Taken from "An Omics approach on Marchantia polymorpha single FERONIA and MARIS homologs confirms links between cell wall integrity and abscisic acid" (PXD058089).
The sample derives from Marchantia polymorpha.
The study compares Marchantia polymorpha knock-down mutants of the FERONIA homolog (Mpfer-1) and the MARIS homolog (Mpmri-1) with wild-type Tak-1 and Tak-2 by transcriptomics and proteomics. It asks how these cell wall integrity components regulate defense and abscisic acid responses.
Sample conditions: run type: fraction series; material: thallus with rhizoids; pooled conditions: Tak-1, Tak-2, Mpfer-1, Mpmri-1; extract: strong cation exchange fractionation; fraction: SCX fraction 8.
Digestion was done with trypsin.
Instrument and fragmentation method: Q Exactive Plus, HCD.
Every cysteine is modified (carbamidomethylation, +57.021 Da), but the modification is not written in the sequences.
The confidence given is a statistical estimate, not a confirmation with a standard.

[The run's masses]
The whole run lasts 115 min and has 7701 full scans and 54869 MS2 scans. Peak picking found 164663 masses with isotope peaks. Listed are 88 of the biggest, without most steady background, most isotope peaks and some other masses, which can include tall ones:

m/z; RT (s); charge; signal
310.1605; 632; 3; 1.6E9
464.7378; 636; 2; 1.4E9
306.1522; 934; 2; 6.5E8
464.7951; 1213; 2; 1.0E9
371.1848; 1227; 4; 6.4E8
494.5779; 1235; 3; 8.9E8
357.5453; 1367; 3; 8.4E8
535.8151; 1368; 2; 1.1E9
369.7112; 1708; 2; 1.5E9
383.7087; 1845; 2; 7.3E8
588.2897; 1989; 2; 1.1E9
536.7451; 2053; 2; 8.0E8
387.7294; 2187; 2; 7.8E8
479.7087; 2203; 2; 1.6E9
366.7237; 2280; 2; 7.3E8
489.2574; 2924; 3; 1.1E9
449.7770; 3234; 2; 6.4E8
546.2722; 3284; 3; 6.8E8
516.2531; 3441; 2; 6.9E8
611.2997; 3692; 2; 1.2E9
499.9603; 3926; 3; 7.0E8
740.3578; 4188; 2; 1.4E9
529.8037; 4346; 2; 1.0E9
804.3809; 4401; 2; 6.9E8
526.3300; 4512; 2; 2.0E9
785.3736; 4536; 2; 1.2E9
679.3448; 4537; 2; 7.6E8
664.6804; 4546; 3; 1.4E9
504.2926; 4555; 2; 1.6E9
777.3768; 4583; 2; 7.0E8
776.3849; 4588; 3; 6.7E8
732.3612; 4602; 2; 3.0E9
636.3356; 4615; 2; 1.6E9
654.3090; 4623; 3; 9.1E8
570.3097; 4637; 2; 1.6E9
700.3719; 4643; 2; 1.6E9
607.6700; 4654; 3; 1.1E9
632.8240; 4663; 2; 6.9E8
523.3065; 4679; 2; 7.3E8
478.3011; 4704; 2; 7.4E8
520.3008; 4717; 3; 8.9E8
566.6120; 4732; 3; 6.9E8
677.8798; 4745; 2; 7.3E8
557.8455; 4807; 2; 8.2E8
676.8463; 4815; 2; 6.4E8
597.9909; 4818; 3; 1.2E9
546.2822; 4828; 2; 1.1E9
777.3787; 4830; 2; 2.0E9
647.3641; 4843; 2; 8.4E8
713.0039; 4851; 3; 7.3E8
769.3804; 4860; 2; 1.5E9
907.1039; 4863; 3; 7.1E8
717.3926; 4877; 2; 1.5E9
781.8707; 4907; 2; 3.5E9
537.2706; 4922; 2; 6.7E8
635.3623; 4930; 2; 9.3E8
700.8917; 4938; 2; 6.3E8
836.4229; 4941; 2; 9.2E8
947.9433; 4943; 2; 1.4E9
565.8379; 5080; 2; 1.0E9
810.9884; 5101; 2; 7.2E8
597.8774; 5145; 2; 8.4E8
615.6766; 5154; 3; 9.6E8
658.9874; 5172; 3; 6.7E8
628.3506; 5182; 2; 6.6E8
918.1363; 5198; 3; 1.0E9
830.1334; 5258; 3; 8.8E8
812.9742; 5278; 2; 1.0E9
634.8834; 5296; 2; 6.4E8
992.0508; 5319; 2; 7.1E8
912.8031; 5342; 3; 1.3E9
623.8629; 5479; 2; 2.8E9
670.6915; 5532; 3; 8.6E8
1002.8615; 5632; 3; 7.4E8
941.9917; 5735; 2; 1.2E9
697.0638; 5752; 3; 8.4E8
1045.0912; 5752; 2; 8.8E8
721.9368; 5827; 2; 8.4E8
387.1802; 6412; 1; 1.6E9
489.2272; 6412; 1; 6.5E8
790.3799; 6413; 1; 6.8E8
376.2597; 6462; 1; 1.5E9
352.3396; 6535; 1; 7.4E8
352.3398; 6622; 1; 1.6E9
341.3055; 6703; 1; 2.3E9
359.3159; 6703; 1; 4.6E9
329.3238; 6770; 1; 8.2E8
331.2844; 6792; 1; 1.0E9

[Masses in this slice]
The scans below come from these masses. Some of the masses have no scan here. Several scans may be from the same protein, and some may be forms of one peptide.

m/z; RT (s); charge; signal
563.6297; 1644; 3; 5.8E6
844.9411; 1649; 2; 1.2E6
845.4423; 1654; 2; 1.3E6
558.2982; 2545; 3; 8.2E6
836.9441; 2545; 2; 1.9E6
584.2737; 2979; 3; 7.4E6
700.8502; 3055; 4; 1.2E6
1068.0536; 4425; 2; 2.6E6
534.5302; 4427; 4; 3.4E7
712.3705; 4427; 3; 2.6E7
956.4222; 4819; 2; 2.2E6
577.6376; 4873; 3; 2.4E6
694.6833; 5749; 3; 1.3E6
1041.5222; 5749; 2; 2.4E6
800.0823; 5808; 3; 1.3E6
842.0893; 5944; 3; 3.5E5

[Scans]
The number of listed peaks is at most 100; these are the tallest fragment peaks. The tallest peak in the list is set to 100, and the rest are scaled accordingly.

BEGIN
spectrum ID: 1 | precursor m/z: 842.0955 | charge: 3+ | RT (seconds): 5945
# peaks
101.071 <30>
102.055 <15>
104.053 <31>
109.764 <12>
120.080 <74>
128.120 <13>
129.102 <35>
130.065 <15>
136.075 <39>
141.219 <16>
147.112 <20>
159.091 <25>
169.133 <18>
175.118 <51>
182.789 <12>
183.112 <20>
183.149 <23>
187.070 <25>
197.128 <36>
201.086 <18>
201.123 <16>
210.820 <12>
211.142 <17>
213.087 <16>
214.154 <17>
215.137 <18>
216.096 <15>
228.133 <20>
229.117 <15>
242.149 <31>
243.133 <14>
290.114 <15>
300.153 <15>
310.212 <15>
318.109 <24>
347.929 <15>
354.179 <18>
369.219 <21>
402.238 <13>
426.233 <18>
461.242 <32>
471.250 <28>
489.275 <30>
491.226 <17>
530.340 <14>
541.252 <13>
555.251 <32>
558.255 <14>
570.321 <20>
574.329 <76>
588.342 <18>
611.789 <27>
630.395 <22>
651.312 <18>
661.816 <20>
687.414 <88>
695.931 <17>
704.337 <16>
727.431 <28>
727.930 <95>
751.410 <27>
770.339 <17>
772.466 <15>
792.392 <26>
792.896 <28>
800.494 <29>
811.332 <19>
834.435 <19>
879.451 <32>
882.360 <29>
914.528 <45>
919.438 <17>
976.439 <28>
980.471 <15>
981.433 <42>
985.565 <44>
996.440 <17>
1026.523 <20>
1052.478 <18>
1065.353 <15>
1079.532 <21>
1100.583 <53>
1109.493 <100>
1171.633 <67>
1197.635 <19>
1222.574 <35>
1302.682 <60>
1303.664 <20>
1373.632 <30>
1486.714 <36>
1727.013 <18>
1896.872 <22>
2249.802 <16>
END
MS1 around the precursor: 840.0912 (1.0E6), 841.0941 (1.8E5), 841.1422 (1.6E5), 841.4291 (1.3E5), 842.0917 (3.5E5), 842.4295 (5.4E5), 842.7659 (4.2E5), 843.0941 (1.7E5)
Peak identities:
b11: 1109.493
y6: 687.414
y5: 574.329
y11: 1171.633
y12: 1302.682
y10: 1100.583
y1: 175.118
y8: 914.528
y9: 985.565
b9: 981.433
b12: 1222.574
b11++: 555.251
y4: 461.242
imm. M: 104.053
internal AVA: 242.149
b8: 882.360
y7: 800.494
b12++: 611.789
internal MAD: 318.109
internal VAG: 228.133
b7: 811.332
b10: 1052.478
b6: 651.312
b18++: 919.438
b9++: 491.226
b15++: 770.339
a2: 201.123
b2: 229.117
Candidate: IDDHVACAVAGIMADANILINTAR, probability 0.99

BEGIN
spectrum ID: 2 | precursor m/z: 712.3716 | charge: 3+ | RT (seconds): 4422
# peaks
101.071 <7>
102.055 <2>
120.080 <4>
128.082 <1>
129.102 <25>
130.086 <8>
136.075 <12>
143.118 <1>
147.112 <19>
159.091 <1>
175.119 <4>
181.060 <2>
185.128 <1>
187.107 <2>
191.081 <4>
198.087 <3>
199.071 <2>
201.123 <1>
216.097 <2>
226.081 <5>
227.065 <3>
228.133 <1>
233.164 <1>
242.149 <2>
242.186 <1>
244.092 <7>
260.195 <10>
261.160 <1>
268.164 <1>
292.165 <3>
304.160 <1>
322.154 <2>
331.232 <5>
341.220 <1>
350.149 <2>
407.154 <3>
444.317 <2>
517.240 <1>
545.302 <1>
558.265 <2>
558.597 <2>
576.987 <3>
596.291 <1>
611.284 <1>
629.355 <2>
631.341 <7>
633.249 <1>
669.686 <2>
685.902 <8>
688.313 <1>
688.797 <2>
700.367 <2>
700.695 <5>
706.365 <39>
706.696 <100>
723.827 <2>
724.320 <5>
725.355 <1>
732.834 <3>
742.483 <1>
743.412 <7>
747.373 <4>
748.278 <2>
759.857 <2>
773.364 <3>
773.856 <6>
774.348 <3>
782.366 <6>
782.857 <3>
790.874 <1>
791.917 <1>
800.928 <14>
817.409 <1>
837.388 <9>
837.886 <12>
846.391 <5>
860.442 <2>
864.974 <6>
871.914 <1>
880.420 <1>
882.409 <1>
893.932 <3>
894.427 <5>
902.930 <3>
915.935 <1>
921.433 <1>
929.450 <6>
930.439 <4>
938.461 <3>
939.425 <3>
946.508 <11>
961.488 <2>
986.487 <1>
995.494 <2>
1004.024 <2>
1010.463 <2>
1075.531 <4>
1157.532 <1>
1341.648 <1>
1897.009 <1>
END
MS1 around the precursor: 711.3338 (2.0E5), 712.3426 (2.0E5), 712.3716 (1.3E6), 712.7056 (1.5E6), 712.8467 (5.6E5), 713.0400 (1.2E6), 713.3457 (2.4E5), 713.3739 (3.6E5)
Peak identities:
precursor-NH3+++: 706.696
precursor-H2O+++: 706.365
y1-H2O: 129.102
y1: 147.112
y14++: 800.928
b14-NH3++: 837.886
imm. Y: 136.075
y16++: 946.508
y2: 260.195
b14-H2O++: 837.388
y1-NH3: 130.086
y12++: 685.902
b2: 244.092
y13++: 743.412
y16+++: 631.341
a1: 101.071
b13++: 782.366
y15++: 864.974
b13-NH3++: 773.856
b16-H2O++: 929.450
y3: 331.232
b12-NH3++: 724.320
b15-NH3++: 894.427
b14++: 846.391
b2-H2O: 226.081
b13-H2O++: 773.364
b2-NH3: 227.065
b15++: 902.930
b15-H2O++: 893.932
internal YK: 292.165
b12++: 732.834
y15+++: 576.987
b16++: 938.461
b3: 407.154
a2: 216.097
b12-H2O++: 723.827
b11-NH3++: 688.797
y17++: 1004.024
y17+++: 669.686
b6-NH3: 748.278
internal QL: 242.149
imm. E: 102.055
y17-NH3++: 995.494
y4: 444.317
y11++: 629.355
y7: 742.483
y2-H2O: 242.186
b11-H2O++: 688.313
b5-NH3: 633.249
b4-H2O: 517.240
internal LA: 185.128
y14-H2O++: 791.917
b17-NH3++: 986.487
internal VQ: 228.133
internal VQL: 341.220
Candidate: QDYKDDITREEAVQLALK, probability 0.99

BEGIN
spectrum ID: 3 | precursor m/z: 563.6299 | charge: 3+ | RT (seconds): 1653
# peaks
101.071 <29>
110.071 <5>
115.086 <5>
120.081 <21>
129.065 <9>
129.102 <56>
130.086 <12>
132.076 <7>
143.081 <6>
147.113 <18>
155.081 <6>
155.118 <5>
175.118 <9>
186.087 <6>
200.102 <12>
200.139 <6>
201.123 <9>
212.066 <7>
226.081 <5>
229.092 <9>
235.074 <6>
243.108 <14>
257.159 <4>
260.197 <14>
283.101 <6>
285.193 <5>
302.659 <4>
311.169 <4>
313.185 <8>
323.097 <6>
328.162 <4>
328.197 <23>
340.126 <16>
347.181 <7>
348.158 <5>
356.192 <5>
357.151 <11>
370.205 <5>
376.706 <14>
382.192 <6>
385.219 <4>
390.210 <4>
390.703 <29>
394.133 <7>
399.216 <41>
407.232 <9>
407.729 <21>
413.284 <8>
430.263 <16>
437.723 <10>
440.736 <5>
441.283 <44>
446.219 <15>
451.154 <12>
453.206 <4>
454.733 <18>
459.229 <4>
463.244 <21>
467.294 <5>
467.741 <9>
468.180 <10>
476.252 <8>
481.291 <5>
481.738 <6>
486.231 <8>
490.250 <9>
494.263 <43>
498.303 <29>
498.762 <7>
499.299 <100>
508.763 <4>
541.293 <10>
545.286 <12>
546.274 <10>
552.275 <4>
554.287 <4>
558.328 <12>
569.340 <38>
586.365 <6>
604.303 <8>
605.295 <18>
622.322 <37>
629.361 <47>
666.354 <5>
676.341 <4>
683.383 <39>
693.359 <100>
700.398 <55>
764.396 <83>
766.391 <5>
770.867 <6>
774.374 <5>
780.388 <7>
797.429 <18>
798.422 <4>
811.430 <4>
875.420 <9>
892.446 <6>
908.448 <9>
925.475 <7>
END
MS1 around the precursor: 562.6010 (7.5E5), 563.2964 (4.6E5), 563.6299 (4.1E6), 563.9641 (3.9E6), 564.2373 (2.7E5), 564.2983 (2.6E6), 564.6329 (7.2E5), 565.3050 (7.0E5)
Peak identities:
y6: 693.359
y7: 764.396
y1-H2O: 129.102
y7-CH4SO: 700.398
y6-CH4SO: 629.361
b5: 441.283
y4: 494.263
b9++: 399.216
b8: 683.383
b7: 569.340
y5: 622.322
b9-NH3++: 390.703
imm. Q: 101.071
b6: 498.303
b4: 328.197
b10++: 463.244
b3-H2O++: 120.081
y1: 147.113
b10-NH3++: 454.733
y5-NH3: 605.295
b9: 797.429
y4-CH4SO: 430.263
internal NQ: 243.108
y2: 260.197
internal QA: 200.102
y1-NH3: 130.086
y5-CH4SO: 558.328
internal NNQ: 357.151
y8-H2O++: 437.723
b10-NH3: 908.448
internal AG: 129.065
y8-NH3: 875.420
internal NN: 229.092
b11-NH3++: 490.250
y3: 407.232
internal AGAI: 313.185
a5: 413.284
y4-H2O: 476.252
b10: 925.475
b11++: 498.762
y6++: 347.181
b2: 200.139
internal AN: 186.087
internal AA: 143.081
y8: 892.446
internal SM[+15.9949]: 235.074
internal AA-CO: 115.086
b8-NH3: 666.354
internal IGAN: 356.192
internal SM[+15.9949]L: 348.158
y5-H2O++: 302.659
b3: 257.159
y3-NH3: 390.210
b4-NH3: 311.169
Candidate: KAGAIGANNQAAQSM[+15.9949]LK, probability 0.99

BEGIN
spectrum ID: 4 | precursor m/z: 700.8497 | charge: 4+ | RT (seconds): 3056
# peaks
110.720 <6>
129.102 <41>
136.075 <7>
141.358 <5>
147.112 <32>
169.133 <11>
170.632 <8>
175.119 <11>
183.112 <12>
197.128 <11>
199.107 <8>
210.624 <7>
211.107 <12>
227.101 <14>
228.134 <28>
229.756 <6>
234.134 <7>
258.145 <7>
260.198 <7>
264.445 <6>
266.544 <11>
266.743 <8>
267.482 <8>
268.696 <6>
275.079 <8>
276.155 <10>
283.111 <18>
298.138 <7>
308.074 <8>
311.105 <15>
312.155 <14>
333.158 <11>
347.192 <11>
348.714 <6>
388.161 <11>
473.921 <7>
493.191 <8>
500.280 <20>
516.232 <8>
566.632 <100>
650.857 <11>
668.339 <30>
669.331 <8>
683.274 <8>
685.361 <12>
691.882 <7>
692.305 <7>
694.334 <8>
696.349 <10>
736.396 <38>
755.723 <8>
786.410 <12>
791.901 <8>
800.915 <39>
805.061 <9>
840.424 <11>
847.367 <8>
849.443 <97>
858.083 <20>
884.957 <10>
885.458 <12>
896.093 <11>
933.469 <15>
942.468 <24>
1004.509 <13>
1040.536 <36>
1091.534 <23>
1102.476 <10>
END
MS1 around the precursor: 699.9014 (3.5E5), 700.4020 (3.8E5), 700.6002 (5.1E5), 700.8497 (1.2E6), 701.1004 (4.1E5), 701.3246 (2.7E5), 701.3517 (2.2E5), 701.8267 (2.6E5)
Peak identities:
y16+++: 566.632
y16++: 849.443
y1-H2O: 129.102
y15++: 800.915
y14++: 736.396
y20++: 1040.536
y1: 147.112
b2: 228.134
y18++: 942.468
y9++: 500.280
y24+++: 858.083
y18-H2O++: 933.469
internal PVD: 312.155
internal PE: 227.101
y17++ isotope: 885.458
b2-NH3: 211.107
internal PV: 197.128
y25+++: 896.093
b3: 388.161
y16-H2O++: 840.424
internal PV-CO: 169.133
internal M[+15.9949]GK: 333.158
y3: 347.192
y2: 276.155
precursor-NH3++++: 696.349
y17++: 884.957
internal NC: 275.079
y22+++: 755.723
y15-H2O++: 791.901
b9++: 516.232
internal CM[+15.9949]: 308.074
internal CM[+15.9949]GK: 493.191
internal PE-CO: 199.107
y13-H2O++: 691.882
internal APE: 298.138
y2-H2O: 258.145
Candidate: LNCM[+15.9949]GKPVDAPEATNSVVRPVSNAEK with an M+1 precursor, probability 0.98

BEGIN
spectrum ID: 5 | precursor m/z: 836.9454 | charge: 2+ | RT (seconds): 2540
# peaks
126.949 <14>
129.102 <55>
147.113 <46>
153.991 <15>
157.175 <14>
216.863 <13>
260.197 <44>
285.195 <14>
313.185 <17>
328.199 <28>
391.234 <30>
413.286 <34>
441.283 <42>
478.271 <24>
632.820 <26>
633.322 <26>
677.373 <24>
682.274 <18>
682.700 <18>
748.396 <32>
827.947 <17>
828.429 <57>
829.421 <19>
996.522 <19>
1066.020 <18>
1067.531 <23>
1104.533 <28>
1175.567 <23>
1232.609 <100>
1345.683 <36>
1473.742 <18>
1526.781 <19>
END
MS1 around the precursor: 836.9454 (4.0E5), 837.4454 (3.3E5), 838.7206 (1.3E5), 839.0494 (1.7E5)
Compared with scan 3, this peptide measures about 15.99 Da lighter. Shared peaks include that scan's b4, b5, y1 and y2. Shifted by that mass: that scan's y3 to 391.234, y4 to 478.271, y6 to 677.373, y7 to 748.396.
Peak identities:
y12: 1232.609
precursor-NH3++: 828.429
y1-H2O: 129.102
y1: 147.113
y2: 260.197
b5: 441.283
y13: 1345.683
a5: 413.286
y7: 748.396
y3: 391.234
b4: 328.199
y10: 1104.533
b14-NH3++: 633.322
b14-H2O++: 632.820
y4: 478.271
y6: 677.373
y11: 1175.567
b11: 996.522
b16: 1526.781
y15: 1473.742
precursor-H2O++: 827.947
internal AGAI: 313.185
Candidate: KAGAIGANNQAAQSMLK, probability 0.99

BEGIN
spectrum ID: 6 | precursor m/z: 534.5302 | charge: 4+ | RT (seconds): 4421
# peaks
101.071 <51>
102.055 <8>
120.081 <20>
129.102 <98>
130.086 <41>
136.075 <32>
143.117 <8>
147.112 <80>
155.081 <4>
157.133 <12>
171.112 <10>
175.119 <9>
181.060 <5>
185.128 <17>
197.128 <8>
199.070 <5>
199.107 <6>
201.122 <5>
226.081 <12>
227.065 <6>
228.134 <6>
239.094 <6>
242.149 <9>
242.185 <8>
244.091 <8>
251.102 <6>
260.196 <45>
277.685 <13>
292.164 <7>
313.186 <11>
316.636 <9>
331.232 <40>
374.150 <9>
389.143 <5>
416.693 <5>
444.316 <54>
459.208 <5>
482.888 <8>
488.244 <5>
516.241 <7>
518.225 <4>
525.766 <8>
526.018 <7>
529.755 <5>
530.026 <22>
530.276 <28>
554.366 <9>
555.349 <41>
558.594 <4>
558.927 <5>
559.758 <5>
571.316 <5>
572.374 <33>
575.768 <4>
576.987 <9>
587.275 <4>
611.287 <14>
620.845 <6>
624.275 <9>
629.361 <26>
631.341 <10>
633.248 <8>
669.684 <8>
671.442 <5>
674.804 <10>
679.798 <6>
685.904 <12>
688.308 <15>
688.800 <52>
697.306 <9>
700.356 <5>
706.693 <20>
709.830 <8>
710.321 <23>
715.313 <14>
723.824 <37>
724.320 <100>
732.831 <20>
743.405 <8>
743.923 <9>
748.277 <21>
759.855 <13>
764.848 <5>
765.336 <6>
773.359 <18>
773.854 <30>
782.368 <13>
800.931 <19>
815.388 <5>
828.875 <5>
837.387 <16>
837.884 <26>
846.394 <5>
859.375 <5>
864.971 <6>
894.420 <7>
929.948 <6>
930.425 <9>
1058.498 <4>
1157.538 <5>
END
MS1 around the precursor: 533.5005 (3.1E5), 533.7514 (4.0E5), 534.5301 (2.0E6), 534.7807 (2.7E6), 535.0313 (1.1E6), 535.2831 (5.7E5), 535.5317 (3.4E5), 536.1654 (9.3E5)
The same neutral mass as scan 2, in a different charge state and at about the same time. Recurring here: that scan's y11++, y12++, y13++, y14++, y15++, y15+++, y16+++ and y17+++.
Peak identities:
b12-NH3++: 724.320
y1-H2O: 129.102
y1: 147.112
y4: 444.316
b11-NH3++: 688.800
a1: 101.071
y2: 260.196
y1-NH3: 130.086
y5-NH3: 555.349
y3: 331.232
b12-H2O++: 723.824
y5: 572.374
imm. Y: 136.075
b13-NH3++: 773.854
precursor-NH3++++: 530.276
y11++: 629.361
b14-NH3++: 837.884
precursor-H2O++++: 530.026
b6-NH3: 748.277
b12++: 732.831
y14++: 800.931
b13-H2O++: 773.359
internal LA: 185.128
b14-H2O++: 837.387
b11-H2O++: 688.308
b13++: 782.368
internal LA-CO: 157.133
y12++: 685.904
b2-H2O: 226.081
internal QLA: 313.186
internal AV: 171.112
y16+++: 631.341
b10-NH3++: 624.275
b11++: 697.306
b5-H2O++: 316.636
y15+++: 576.987
internal QL: 242.149
b6-H2O++: 374.150
y13++: 743.405
y17+++: 669.684
b5-NH3: 633.248
y2-H2O: 242.185
internal AV-CO: 143.117
b2: 244.091
imm. E: 102.055
internal YK: 292.164
b15-NH3++: 894.420
internal TREE: 516.241
b2-NH3: 227.065
y11-NH3++: 620.845
y15++: 864.971
b16-NH3++: 929.948
internal VQ: 228.134
b9-NH3++: 559.758
b3-H2O: 389.143
y6: 671.442
b14++: 846.394
b4-NH3: 518.225
Candidate: QDYKDDITREEAVQLALK, probability 0.99

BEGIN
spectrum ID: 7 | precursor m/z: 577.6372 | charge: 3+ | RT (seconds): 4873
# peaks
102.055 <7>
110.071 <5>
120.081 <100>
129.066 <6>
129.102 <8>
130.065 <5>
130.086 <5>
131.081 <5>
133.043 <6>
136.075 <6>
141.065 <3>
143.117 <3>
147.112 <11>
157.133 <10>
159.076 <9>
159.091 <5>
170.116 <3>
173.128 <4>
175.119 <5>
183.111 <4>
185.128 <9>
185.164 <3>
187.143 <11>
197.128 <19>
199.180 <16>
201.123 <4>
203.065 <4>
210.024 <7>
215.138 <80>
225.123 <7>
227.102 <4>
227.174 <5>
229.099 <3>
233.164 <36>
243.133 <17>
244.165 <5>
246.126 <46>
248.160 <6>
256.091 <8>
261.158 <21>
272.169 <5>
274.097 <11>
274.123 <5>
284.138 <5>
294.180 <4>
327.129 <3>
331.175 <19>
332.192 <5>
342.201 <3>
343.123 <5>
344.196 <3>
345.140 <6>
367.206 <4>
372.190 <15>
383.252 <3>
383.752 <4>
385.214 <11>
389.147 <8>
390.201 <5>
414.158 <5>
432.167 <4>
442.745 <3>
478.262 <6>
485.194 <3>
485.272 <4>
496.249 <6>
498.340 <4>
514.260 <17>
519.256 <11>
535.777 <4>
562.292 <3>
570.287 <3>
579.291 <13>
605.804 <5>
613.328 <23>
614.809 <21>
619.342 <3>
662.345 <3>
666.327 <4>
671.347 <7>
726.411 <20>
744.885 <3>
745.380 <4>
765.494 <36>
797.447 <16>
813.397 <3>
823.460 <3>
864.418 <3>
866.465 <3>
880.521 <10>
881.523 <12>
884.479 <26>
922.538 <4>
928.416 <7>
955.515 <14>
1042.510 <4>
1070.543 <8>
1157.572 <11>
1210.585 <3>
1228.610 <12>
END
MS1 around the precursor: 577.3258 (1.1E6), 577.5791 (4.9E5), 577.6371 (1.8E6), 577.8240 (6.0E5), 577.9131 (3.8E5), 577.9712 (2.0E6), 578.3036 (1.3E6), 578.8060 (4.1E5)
Peak identities:
imm. F: 120.081
a2: 215.138
internal IF-CO: 233.164
y8: 884.479
y5: 613.328
internal IF: 261.158
y12++: 614.809
y6: 726.411
b2: 243.133
y4: 514.260
y7: 797.447
b3-H2O: 372.190
y9: 955.515
y11++: 579.291
y12: 1228.610
y11: 1157.572
y3: 385.214
y1: 147.112
internal LA-CO: 157.133
internal LA: 185.128
internal AS: 159.076
y1-H2O: 129.102
y10: 1070.543
a1: 102.055
y13++: 671.347
b2-H2O: 225.123
internal ASDA: 345.140
y2: 248.160
y4-H2O: 496.249
y9++: 478.262
b3: 390.201
y1-NH3: 130.086
y12-H2O++: 605.804
internal AS-CO: 131.081
imm. H: 110.071
internal FLA: 332.192
y14++ isotope: 745.380
internal SD: 203.065
b4-H2O: 485.272
y10++: 535.777
y3-H2O: 367.206
y11-H2O++: 570.287
internal LVE: 342.201
y8-H2O: 866.465
internal AS-H2O: 141.065
y13-H2O++: 662.345
y14++: 744.885
y8++: 442.745
Candidate: EIFLASDASALVEHTK, probability 0.99
Probably mixed in: CIDPGLLLPR, charge 2, m/z 577.32; its peaks: y1 175.119, y2 272.169, b2 274.123, b3 389.147, y4 498.340, y7 765.494, y8 880.521

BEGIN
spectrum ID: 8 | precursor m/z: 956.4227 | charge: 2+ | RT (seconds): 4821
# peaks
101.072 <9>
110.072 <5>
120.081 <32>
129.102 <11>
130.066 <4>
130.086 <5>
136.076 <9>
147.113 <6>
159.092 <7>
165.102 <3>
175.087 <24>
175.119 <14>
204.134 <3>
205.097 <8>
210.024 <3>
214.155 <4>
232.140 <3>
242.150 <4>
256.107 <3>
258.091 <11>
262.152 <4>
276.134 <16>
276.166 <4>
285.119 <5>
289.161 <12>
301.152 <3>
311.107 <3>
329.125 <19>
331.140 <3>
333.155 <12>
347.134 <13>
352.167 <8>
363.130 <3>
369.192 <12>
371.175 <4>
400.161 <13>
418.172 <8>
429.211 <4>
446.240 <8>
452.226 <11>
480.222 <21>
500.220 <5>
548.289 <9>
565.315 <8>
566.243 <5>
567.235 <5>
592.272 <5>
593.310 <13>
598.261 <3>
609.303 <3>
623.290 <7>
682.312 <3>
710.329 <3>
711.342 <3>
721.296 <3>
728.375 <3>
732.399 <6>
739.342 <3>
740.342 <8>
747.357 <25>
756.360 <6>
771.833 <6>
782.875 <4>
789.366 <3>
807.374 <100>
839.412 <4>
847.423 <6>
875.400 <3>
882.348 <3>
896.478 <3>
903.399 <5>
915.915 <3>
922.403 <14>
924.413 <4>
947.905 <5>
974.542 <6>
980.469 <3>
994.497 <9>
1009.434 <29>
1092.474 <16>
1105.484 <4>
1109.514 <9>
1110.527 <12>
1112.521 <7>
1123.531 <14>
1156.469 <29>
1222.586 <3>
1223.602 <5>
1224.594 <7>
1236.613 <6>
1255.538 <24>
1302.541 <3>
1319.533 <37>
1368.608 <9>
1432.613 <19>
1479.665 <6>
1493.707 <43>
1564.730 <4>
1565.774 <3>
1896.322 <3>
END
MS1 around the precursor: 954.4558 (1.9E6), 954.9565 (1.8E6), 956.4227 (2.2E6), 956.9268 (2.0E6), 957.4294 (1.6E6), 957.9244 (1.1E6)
Peak identities:
y8: 807.374
y12: 1319.533
imm. F: 120.081
y11: 1156.469
y10: 1009.434
y12-CH4SO: 1255.538
b4: 480.222
y13: 1432.613
internal FQ: 276.134
y11-CH4SO: 1092.474
y1: 175.119
y9: 922.403
b5: 593.310
y3: 289.161
internal GFQ: 333.155
y4: 452.226
imm. Q: 101.072
imm. Y: 136.076
b3: 352.167
a5: 565.315
b2: 205.097
internal GFQL: 446.240
y6: 623.290
b6: 756.360
y14-H2O++: 771.833
precursor-NH3++: 947.905
b7: 903.399
internal QL: 242.150
internal QL-CO: 214.155
b7-CH4SO: 839.412
y2: 232.140
b6-NH3: 739.342
y8-H2O: 789.366
y7: 710.329
internal YM[+15.9949]: 311.107
a6: 728.375
Candidate: FGFQLYM[+15.9949]SDPSGNYGGR, probability 0.99

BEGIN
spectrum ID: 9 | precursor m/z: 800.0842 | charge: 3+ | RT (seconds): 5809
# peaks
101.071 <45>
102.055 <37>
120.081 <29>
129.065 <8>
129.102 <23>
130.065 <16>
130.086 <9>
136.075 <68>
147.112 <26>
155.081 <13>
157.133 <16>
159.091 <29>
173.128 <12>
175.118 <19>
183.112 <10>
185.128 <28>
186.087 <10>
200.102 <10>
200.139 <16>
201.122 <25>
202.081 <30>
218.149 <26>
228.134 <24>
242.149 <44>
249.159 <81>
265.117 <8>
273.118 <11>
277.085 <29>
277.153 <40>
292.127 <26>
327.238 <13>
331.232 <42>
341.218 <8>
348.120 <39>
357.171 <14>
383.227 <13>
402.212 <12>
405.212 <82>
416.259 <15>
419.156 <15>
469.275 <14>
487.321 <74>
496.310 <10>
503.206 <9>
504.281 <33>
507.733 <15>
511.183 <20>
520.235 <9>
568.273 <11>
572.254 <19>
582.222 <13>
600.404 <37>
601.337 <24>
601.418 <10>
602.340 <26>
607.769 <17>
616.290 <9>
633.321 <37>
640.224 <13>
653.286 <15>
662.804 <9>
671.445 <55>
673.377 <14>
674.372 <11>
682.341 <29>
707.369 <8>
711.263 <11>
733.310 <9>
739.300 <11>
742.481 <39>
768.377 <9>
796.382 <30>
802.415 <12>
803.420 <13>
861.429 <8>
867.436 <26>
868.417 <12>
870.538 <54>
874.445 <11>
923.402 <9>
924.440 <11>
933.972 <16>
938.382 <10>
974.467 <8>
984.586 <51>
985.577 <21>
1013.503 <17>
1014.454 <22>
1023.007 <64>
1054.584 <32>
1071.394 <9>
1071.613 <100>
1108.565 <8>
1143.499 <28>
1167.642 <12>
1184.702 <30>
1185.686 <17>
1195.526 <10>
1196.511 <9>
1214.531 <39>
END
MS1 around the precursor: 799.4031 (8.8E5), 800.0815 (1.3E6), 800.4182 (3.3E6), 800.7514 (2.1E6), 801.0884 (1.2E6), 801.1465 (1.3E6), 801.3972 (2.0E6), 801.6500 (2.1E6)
Peak identities:
y12: 1071.613
b3: 405.212
a2: 249.159
y5: 487.321
imm. Y: 136.075
y7: 671.445
y10: 870.538
y11: 984.586
imm. Q: 101.071
internal AIG: 242.149
y3: 331.232
b2: 277.153
b10: 1214.531
y8: 742.481
internal AM[+15.9949]E: 348.120
y6: 600.404
b5: 633.321
imm. E: 102.055
b4: 504.281
y12-NH3: 1054.584
y13: 1184.702
internal SN: 202.081
b6: 796.382
internal M[+15.9949]E: 277.085
b9: 1143.499
internal AI: 185.128
b7: 867.436
y1: 147.112
y2: 218.149
internal YQ: 292.127
y2-NH3: 201.122
internal QV: 228.134
y1-H2O: 129.102
b8: 1014.454
internal EYAM[+15.9949]: 511.183
internal AI-CO: 157.133
y2-H2O: 200.139
internal AM[+15.9949]EA: 419.156
internal SNA: 273.118
y18-H2O++: 874.445
internal AGA: 200.102
internal NA: 186.087
internal YQVE: 520.235
y1-NH3: 130.086
b5-NH3: 616.290
b10-H2O: 1196.511
internal AIGV: 341.218
internal AG: 129.065
Candidate: LYQVEYAM[+15.9949]EAISNAGAAIGVLAK, probability 0.99

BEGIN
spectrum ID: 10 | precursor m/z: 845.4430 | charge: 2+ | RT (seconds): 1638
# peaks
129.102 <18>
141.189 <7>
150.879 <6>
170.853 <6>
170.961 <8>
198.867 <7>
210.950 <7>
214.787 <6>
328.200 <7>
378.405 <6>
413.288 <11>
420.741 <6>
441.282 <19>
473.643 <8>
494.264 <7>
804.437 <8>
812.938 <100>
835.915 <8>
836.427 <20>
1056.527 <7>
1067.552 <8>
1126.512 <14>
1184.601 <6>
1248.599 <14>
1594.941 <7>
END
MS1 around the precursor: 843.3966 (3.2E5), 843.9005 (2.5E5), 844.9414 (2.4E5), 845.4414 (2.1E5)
Peak identities:
precursor-CH4SO++: 812.938
precursor-NH3++: 836.427
b5: 441.282
y1-H2O: 129.102
y12: 1248.599
a5: 413.288
b12: 1067.552
b4: 328.200
y4: 494.264
y12-CH4SO: 1184.601
Candidate: KAGAIGANNQAAQSM[+15.9949]LK with an M+1 precursor, probability 0.90

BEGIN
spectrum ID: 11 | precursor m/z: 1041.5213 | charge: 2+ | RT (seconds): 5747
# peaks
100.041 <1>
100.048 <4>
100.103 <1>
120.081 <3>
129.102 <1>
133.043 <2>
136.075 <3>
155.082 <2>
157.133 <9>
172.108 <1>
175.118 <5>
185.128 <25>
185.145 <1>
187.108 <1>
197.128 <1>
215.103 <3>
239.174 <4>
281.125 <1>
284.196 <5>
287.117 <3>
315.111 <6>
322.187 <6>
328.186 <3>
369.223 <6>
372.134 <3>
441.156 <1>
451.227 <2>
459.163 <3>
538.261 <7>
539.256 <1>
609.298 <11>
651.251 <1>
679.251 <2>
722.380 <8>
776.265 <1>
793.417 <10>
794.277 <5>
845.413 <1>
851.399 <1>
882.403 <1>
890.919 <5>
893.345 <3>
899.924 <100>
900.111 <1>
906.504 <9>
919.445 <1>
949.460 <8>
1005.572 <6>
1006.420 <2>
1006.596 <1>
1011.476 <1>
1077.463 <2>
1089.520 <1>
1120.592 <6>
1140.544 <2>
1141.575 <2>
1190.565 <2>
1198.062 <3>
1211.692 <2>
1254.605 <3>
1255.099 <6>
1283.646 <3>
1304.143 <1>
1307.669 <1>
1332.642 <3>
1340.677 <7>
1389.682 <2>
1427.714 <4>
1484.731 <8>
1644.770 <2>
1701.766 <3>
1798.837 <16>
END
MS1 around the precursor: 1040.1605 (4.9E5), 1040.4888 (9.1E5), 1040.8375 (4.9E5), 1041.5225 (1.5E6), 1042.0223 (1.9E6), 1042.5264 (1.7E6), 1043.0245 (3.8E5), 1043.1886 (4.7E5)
Peak identities:
y17++: 899.924
b2: 185.128
y17: 1798.837
y5: 609.298
y7: 793.417
y8: 906.504
a2: 157.133
y18++: 949.460
y6: 722.380
y14: 1484.731
y4: 538.261
y12: 1340.677
internal PGC: 315.111
y10: 1120.592
y9: 1005.572
y2: 322.187
y1: 175.118
b3: 284.196
y17-H2O++: 890.919
y13: 1427.714
imm. Y: 136.075
internal PGCGS: 459.163
imm. F: 120.081
internal PGCG: 372.134
internal DVL: 328.186
internal DV: 215.103
internal PG: 155.082
b11: 1077.463
imm. C(cam): 133.043
y15: 1644.770
y3: 451.227
y16++: 851.399
internal DV-CO: 187.108
internal VP: 197.128
Candidate: ALVPGCGSGYDVLALASEFR, probability 0.99

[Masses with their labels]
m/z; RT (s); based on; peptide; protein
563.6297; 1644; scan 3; KAGAIGANNQAAQSM[+15.9949]LK; Proteasome subunit alpha type (A0A176VQG1)
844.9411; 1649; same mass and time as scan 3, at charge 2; KAGAIGANNQAAQSM[+15.9949]LK; Proteasome subunit alpha type (A0A176VQG1)
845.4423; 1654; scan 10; KAGAIGANNQAAQSM[+15.9949]LK with an M+1 precursor; Proteasome subunit alpha type (A0A176VQG1)
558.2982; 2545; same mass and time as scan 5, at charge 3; KAGAIGANNQAAQSMLK; Proteasome subunit alpha type (A0A176VQG1)
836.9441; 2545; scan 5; KAGAIGANNQAAQSMLK; Proteasome subunit alpha type (A0A176VQG1)
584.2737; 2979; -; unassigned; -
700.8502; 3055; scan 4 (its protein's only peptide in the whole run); LNCM[+15.9949]GKPVDAPEATNSVVRPVSNAEK with an M+1 precursor; Thiol methyltransferase 2 (A0A176WET8) (rests on one peptide)
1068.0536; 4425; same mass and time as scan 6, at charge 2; QDYKDDITREEAVQLALK; Proteasome subunit alpha type (A0A176VQG1)
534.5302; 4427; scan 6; QDYKDDITREEAVQLALK; Proteasome subunit alpha type (A0A176VQG1)
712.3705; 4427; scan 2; QDYKDDITREEAVQLALK; Proteasome subunit alpha type (A0A176VQG1)
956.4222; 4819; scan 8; FGFQLYM[+15.9949]SDPSGNYGGR; Proteasome subunit alpha type (A0A176VQG1)
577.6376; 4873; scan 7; EIFLASDASALVEHTK; glutamine--fructose-6-phosphate transaminase (isomerizing) (A0A176WP27)
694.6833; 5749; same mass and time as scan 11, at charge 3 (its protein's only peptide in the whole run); ALVPGCGSGYDVLALASEFR; Thiol methyltransferase 2 (A0A176WET8) (rests on one peptide)
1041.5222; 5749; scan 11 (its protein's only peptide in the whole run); ALVPGCGSGYDVLALASEFR; Thiol methyltransferase 2 (A0A176WET8) (rests on one peptide)
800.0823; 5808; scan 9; LYQVEYAM[+15.9949]EAISNAGAAIGVLAK; Proteasome subunit alpha type (A0A176VQG1)
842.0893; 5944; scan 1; IDDHVACAVAGIMADANILINTAR; Proteasome subunit alpha type (A0A176VQG1)

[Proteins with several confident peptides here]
- Scans 1, 2, 3, 5, 6, 8, 9 and 10: 5 peptides of Proteasome subunit alpha type (AXG93_3163s1050, A0A176VQG1). These scans cover residues 18-40, 68-91 and 143-194 of its 250 residues.
- Scans 4 and 11: 2 peptides of Thiol methyltransferase 2 (AXG93_2294s1140, A0A176WET8). These scans cover residues 60-85 and 135-154 of its 295 residues.